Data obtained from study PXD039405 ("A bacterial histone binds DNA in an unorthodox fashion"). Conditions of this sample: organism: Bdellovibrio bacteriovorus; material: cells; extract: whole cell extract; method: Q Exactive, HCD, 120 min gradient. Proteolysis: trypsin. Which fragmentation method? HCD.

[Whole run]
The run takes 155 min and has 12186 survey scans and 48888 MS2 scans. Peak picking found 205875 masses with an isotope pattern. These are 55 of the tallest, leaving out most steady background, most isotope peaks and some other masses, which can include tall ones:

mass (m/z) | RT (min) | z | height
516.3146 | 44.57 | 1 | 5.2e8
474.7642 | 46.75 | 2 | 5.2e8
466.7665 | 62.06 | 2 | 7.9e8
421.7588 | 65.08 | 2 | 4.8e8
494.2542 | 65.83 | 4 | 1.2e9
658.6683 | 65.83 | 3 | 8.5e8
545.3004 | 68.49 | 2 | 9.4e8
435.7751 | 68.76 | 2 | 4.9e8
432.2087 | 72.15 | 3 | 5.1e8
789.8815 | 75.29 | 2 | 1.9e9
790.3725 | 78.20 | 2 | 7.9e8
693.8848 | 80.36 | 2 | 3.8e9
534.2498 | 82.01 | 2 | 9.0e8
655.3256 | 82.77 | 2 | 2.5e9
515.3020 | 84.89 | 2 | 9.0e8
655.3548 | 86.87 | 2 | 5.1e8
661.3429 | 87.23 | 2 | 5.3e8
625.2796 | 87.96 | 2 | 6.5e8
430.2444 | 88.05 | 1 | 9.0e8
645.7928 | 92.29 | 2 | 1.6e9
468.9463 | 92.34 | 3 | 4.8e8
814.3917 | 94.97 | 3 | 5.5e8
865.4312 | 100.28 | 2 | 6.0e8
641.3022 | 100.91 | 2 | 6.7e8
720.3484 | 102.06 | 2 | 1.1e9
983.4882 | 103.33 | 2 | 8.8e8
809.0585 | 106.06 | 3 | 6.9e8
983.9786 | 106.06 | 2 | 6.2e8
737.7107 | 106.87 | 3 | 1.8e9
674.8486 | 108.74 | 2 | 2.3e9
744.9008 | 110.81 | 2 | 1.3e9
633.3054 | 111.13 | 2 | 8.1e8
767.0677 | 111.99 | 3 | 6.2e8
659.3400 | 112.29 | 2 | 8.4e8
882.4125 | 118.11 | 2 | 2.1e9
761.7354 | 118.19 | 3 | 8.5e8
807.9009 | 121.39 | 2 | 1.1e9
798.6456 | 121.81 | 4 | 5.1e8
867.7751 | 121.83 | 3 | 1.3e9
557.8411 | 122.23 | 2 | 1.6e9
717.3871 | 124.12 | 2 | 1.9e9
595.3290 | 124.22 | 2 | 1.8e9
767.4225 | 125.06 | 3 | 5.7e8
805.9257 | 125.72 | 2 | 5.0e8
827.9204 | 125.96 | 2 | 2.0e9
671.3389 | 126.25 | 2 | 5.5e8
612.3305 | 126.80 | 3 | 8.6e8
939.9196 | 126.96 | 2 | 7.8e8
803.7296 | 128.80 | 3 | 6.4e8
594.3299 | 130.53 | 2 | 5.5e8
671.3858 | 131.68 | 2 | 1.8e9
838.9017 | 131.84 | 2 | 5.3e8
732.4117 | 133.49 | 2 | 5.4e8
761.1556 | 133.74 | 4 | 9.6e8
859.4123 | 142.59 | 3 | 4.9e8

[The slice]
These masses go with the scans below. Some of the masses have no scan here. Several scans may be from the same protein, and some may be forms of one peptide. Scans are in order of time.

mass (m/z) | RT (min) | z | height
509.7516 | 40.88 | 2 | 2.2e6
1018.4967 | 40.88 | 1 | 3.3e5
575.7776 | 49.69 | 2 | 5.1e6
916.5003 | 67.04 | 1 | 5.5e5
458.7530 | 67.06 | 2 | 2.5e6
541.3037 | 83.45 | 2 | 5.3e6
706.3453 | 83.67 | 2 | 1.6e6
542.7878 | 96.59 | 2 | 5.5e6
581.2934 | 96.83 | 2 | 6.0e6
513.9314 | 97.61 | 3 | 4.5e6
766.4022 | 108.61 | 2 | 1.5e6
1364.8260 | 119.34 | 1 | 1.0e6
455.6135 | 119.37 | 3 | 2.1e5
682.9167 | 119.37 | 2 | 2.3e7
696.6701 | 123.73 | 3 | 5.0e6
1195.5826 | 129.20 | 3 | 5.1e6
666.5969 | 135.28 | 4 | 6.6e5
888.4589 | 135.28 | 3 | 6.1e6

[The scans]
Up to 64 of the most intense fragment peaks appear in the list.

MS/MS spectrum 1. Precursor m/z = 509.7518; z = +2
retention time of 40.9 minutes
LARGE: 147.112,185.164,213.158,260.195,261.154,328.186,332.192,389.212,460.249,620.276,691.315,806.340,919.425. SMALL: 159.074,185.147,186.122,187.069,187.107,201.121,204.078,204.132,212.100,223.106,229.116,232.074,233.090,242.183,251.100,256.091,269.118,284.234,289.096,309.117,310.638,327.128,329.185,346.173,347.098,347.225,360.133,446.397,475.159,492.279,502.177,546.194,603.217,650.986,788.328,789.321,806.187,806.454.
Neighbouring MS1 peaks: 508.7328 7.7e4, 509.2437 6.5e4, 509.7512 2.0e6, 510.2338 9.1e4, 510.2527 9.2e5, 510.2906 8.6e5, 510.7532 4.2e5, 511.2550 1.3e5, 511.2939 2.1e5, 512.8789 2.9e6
Top hit: VIDAC(+57.02)AGAGGK (high)
Source protein: Putative sun protein (sun, Q6MNX6)
Assigned peaks: 147.112: y1 | 159.074: int DA-CO | 185.164: a2 | 186.122: y2-H2O | 187.069: int DA | 187.107: y2-NH3 | 201.121: int ID-CO | 204.078: int AC(+57.02)-CO | 204.132: y2 | 213.158: b2 | 229.116: int ID | 232.074: int AC(+57.02) | 261.154: y3 | 289.096: int C(+57.02)AG | 328.186: b3 | 332.192: y4 | 347.098: int DAC(+57.02) | 360.133: int AC(+57.02)AG | 389.212: y5 | 460.249: y6 | 620.276: y7 | 691.315: y8 | 788.328: y9-H2O | 789.321: y9-NH3 | 806.340: y9 | 919.425: y10

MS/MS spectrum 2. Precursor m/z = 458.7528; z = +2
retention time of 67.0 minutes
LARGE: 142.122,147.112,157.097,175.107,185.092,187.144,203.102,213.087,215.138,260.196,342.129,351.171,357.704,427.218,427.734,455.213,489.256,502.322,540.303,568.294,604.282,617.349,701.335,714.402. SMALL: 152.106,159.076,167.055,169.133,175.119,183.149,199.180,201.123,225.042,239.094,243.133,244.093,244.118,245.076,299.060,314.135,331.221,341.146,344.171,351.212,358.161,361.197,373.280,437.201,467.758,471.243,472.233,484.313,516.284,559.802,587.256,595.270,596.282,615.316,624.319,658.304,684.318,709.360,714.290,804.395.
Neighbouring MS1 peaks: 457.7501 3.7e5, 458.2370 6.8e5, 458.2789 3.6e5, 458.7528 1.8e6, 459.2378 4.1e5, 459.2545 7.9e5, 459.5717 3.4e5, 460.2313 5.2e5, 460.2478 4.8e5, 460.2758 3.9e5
Top hit: TTPDELIK (high)
Source protein: Putative sun protein (sun, Q6MNX6)
Assigned peaks: 147.112: y1 | 175.107: a2 | 185.092: b2-H2O | 203.102: b2 | 260.196: y2 | 314.135: int TPD | 342.129: int PDE | 357.704: y6²⁺ | 358.161: int DEL | 373.280: y3 | 455.213: int PDEL | 471.243: int DELI | 484.313: y4-H2O | 502.322: y4 | 568.294: int PDELI | 617.349: y5 | 714.402: y6

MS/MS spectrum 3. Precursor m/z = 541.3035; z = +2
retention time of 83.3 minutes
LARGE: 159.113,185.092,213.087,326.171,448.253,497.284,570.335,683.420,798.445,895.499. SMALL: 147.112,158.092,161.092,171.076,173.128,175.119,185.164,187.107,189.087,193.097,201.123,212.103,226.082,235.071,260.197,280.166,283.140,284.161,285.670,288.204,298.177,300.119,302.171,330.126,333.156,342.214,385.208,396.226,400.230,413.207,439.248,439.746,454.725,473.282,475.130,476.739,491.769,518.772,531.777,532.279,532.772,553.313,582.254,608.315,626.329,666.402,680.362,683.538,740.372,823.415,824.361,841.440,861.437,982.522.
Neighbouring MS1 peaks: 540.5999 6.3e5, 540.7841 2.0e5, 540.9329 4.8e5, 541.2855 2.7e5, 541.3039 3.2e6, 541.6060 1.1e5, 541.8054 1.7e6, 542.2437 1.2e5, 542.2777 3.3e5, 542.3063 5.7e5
Top hit: VSPDLPNALR (high)
Source protein: Putative sun protein (sun, Q6MNX6)
Assigned peaks: 158.092: y1-NH3 | 159.113: a2 | 175.119: y1 | 185.092: int SP | 187.107: b2 | 212.103: int PN | 213.087: int PD | 283.140: int PNA | 284.161: b3 | 285.670: y5²⁺ | 288.204: y2 | 300.119: int SPD | 326.171: int PDL | 342.214: y6²⁺ | 396.226: int LPNA | 439.248: y8-H2O²⁺ | 448.253: y8²⁺ | 473.282: y4 | 491.769: y9²⁺ | 553.313: y5-NH3 | 570.335: y5 | 683.420: y6 | 798.445: y7 | 895.499: y8 | 982.522: y9

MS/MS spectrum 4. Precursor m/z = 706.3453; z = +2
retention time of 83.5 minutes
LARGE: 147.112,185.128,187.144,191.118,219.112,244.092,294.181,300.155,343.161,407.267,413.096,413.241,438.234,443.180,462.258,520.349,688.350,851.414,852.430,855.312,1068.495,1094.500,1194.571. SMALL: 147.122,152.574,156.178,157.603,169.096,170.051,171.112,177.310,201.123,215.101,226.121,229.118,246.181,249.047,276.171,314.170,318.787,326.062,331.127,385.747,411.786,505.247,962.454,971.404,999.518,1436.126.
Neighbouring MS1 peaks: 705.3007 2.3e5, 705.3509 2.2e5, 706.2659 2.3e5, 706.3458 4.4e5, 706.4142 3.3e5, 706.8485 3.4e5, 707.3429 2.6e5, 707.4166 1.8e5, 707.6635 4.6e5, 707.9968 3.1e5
Top hit: no confident match

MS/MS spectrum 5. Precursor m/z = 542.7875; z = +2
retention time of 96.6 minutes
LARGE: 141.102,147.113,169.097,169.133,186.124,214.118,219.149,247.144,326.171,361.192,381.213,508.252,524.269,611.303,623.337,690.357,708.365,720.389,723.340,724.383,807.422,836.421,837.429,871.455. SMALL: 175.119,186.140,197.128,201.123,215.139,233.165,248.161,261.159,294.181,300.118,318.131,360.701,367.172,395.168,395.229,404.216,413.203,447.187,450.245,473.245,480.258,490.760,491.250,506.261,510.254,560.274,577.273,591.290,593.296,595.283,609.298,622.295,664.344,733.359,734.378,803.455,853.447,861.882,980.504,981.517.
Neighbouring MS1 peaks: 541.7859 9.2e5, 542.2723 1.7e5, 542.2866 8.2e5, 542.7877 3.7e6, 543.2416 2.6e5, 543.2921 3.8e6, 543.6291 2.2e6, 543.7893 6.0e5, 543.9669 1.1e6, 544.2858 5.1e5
Top hit: NVFITESFK (high)
Source protein: Putative sun protein (sun, Q6MNX6)
Assigned peaks: 147.113: y1 | 186.124: a2 | 197.128: int IT-H2O | 214.118: b2 | 215.139: int IT | 219.149: int VF-CO | 233.165: int FI-CO | 247.144: int VF | 261.159: int FI | 294.181: y2 | 300.118: int TES-H2O | 318.131: int TES | 381.213: y3 | 491.250: int FITE | 510.254: y4 | 593.296: y5-H2O | 611.303: y5 | 724.383: y6 | 853.447: y7-H2O | 871.455: y7
Probable co-eluting peptide: GEAHITVISPVEFTK [z=3] - 248.161: y2 | 395.168: b4 | 395.229: y3 | 508.252: b5 | 524.269: y4 | 609.298: b6 | 623.337: y5 | 708.365: b7 | 720.389: y6 | 807.422: y7

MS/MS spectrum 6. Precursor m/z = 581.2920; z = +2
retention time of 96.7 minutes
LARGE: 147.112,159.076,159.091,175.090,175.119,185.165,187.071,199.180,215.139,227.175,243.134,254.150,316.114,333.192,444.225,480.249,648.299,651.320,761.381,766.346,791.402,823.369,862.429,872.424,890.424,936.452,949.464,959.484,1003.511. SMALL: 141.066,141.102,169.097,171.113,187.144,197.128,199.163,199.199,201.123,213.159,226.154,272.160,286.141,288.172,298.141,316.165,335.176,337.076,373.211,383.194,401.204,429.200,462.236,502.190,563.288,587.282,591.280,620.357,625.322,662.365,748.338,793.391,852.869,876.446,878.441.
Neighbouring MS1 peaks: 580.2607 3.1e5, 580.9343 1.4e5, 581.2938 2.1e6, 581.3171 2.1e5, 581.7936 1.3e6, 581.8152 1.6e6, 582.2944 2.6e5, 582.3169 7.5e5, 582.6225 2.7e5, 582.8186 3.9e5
Top hit: GTLELGEEWK (high)
Source protein: Putative sun protein (sun, Q6MNX6)
Assigned peaks: 141.066: b2-H2O | 147.112: y1 | 159.076: b2 | 159.091: imm(W) | 254.150: b3-H2O | 272.160: b3 | 316.114: int GEE | 316.165: y2-NH3 | 333.192: y2 | 373.211: a4 | 383.194: b4-H2O | 401.204: b4 | 429.200: int ELGE | 444.225: y3-H2O | 462.236: y3 | 502.190: int GEEW | 591.280: y4 | 648.299: y5 | 761.381: y6 | 872.424: y7-H2O | 890.424: y7 | 1003.511: y8

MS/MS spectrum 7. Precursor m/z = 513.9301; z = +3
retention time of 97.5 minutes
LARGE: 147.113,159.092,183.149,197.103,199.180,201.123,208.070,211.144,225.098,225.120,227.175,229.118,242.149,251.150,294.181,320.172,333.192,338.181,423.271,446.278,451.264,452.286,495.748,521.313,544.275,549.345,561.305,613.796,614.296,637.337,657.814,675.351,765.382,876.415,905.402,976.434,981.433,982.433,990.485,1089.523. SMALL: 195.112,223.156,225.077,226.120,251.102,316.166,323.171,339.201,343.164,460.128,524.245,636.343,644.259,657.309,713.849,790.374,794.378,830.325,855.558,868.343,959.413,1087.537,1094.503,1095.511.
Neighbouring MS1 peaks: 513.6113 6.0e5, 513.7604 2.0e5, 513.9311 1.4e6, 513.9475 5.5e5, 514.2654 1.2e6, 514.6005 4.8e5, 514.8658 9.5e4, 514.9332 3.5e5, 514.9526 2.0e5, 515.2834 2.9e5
Top hit: LLSHLADDNDLWK (high)
Source protein: Putative sun protein (sun, Q6MNX6)
Assigned peaks: 147.113: y1 | 159.092: imm(W) | 197.103: int SH-CO | 199.180: a2 | 201.123: int LS | 223.156: int HL-CO | 225.098: int SH | 227.175: b2 | 229.118: int DL | 251.150: int HL | 316.166: y2-NH3 | 333.192: y2 | 338.181: y5²⁺ | 343.164: int NDL | 423.271: a4 | 446.278: y3 | 451.264: b4 | 460.128: int DDND | 544.275: y4-NH3 | 561.305: y4 | 613.796: y10²⁺ | 614.296: y10²⁺ M+1 | 657.309: y11²⁺ | 675.351: y5 | 713.849: y12²⁺ | 790.374: y6 | 905.402: y7 | 959.413: y8-NH3 | 976.434: y8 | 1089.523: y9 | 1094.503: b10 | 1095.511: b10 M+1
Probable co-eluting peptide: IQPLPPQEDGAVFK [z=3] - 242.149: b2 | 294.181: y2 | 339.201: b3 | 452.286: b4 | 765.382: y7 | 990.485: y9 | 1087.537: y10

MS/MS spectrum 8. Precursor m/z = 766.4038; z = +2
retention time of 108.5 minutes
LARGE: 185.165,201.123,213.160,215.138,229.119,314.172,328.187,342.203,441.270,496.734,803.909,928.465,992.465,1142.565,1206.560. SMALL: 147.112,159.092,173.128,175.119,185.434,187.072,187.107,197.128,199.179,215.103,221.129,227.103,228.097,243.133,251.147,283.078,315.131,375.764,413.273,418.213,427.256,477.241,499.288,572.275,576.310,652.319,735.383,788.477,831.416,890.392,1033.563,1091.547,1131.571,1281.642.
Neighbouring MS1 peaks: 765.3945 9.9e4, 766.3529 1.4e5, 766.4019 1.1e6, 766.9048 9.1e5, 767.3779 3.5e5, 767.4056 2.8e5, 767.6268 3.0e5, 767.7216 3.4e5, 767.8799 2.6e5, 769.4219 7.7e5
Top hit: VLLDVPC(+57.02)SGM(+15.99)GVLR (medium)
Source protein: Putative sun protein (sun, Q6MNX6), if the peptide is right
Assigned peaks: 175.119: y1 | 185.165: a2 | 187.107: int DV-CO | 197.128: int VP | 201.123: int LD-CO | 213.160: b2 | 215.103: int DV | 229.119: int LD | 328.187: int LDV | 342.203: int LLD | 413.273: a4 | 441.270: b4 | 496.734: y9²⁺ | 735.383: y7 | 831.416: y8-CH4SO | 928.465: y9-CH4SO | 992.465: y9 | 1142.565: y11-CH4SO | 1206.560: y11

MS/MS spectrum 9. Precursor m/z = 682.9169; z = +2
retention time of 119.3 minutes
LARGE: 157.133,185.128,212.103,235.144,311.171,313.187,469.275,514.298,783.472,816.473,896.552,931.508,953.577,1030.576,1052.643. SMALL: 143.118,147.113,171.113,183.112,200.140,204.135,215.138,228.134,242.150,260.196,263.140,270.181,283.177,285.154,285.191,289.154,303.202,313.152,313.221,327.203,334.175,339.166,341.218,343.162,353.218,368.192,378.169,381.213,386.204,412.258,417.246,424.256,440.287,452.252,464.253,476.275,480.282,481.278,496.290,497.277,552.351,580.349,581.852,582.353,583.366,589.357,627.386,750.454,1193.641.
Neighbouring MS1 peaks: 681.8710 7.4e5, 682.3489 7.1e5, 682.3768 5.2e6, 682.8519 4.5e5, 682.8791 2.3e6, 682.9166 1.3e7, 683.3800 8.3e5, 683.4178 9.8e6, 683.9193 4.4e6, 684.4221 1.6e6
Top hit: ALQVGIVGLPNVGK (high)
Source protein: Ribosome-binding ATPase YchF (ychF, Q6MJR2)
Assigned peaks: 143.118: int GI-CO | 147.113: y1 | 157.133: a2 | 171.113: int GI | 185.128: b2 | 200.140: int QV-CO | 204.135: y2 | 212.103: int PN | 228.134: int QV | 242.150: int LQ | 270.181: int VGI | 285.154: int QVG | 285.191: a3 | 303.202: y3 | 311.171: int PNV | 313.187: b3 | 327.203: int GIVG | 341.218: int LQV | 368.192: int PNVG | 412.258: b4 | 417.246: y4 | 424.256: int LPNV | 452.252: b5-NH3 | 469.275: b5 | 514.298: y5 | 627.386: y6 | 783.472: y8 | 896.552: y9 | 953.577: y10 | 1052.643: y11

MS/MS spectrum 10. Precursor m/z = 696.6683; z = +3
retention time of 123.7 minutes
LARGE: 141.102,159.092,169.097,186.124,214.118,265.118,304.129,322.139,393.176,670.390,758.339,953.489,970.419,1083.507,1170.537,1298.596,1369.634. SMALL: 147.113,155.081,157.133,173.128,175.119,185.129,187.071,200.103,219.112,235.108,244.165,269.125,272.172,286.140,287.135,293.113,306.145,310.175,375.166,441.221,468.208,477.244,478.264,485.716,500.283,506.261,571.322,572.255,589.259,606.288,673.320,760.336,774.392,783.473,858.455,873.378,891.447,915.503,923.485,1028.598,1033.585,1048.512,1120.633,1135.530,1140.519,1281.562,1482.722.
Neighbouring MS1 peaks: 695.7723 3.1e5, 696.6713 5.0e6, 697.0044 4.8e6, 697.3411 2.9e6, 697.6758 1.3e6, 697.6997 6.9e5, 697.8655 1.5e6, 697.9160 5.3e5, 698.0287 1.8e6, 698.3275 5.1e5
Top hit: NVSSFAIAQSIPDWMHER (high)
Source protein: Putative sun protein (sun, Q6MNX6)
Assigned peaks: 157.133: int AI-CO | 159.092: imm(W) | 175.119: y1 | 185.129: int AI | 186.124: a2 | 200.103: int AQ | 214.118: b2 | 219.112: int FA | 235.108: int SF | 287.135: y2-NH3 | 304.129: int SSF-H2O | 306.145: int SFA | 322.139: int SSF | 393.176: int SSFA | 441.221: y3 | 485.716: y7²⁺ | 572.255: y4 | 589.259: b6-NH3 | 606.288: b6 | 758.339: y5 | 873.378: y6 | 970.419: y7 | 1083.507: y8 | 1170.537: y9 | 1281.562: y10-NH3 | 1298.596: y10 | 1369.634: y11 | 1482.722: y12

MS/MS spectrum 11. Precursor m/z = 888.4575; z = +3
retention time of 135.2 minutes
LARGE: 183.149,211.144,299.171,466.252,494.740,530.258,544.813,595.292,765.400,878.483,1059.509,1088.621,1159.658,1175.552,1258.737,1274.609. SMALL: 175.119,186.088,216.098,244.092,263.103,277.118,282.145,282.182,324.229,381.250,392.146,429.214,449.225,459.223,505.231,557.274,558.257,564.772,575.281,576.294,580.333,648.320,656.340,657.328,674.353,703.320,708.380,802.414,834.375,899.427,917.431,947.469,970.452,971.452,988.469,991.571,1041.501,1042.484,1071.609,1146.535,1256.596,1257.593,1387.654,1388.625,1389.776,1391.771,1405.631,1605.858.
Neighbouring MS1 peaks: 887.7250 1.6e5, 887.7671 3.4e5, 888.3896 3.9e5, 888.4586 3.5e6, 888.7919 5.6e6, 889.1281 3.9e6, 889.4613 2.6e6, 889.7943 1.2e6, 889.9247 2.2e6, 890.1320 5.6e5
Top hit: QGLFEVQDAASQMVAPLLGIEPGHR (high)
Source protein: Putative sun protein (sun, Q6MNX6)
Assigned peaks: 175.119: y1 | 183.149: int PL-CO | 186.088: b2 | 211.144: int PL | 216.098: int SQ | 244.092: int QD | 277.118: int FE | 282.145: b3-NH3 | 282.182: int APL | 299.171: b3 | 324.229: int PLL | 381.250: int VAPL | 429.214: b4-NH3 | 449.225: y4-NH3 | 466.252: y4 | 544.813: y10²⁺ | 557.274: b5-H2O | 558.257: b5-NH3 | 575.281: b5 | 580.333: y11²⁺ | 595.292: y5 | 656.340: b6-H2O | 657.328: b6-NH3 | 674.353: b6 | 708.380: y6 | 765.400: y7 | 802.414: b7 | 878.483: y8 | 899.427: b8-H2O | 917.431: b8 | 970.452: b9-H2O | 971.452: b9-NH3 | 988.469: b9 | 991.571: y9 | 1041.501: b10-H2O | 1042.484: b10-NH3 | 1059.509: b10 | 1071.609: y10-NH3 | 1088.621: y10 | 1146.535: b11 | 1159.658: y11 | 1256.596: b12-H2O | 1257.593: b12-H2O M+1 | 1258.737: y12 | 1274.609: b12 | 1388.625: b13-NH3 | 1389.776: y13 | 1405.631: b13

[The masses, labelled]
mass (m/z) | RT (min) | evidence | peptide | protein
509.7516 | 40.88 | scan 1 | VIDAC(+57.02)AGAGGK | sun
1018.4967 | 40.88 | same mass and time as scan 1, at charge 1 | VIDAC(+57.02)AGAGGK | sun
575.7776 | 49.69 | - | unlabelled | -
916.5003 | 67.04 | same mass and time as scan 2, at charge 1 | TTPDELIK | sun
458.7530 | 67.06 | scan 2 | TTPDELIK | sun
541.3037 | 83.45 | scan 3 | VSPDLPNALR | sun
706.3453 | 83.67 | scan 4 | unlabelled | -
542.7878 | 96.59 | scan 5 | NVFITESFK | sun
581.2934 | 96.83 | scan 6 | GTLELGEEWK | sun
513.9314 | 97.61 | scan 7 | LLSHLADDNDLWK | sun
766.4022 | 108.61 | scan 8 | VLLDVPC(+57.02)SGM(+15.99)GVLR (uncertain) | sun, if the peptide is right
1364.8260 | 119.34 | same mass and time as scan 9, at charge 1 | ALQVGIVGLPNVGK | ychF
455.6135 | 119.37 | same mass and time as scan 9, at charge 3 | ALQVGIVGLPNVGK | ychF
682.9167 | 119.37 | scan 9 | ALQVGIVGLPNVGK | ychF
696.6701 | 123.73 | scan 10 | NVSSFAIAQSIPDWMHER | sun
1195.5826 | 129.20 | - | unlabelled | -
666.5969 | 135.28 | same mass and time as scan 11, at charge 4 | QGLFEVQDAASQMVAPLLGIEPGHR | sun
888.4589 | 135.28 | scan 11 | QGLFEVQDAASQMVAPLLGIEPGHR | sun

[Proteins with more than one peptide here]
- Scans 1, 2, 3, 5, 6, 7, 10 and 11: 8 peptides of Putative sun protein (sun, Q6MNX6). These scans cover residues 60-72, 105-132, 153-160, 172-181 and 187-231 of its 395 residues. Scan 8 may belong here too.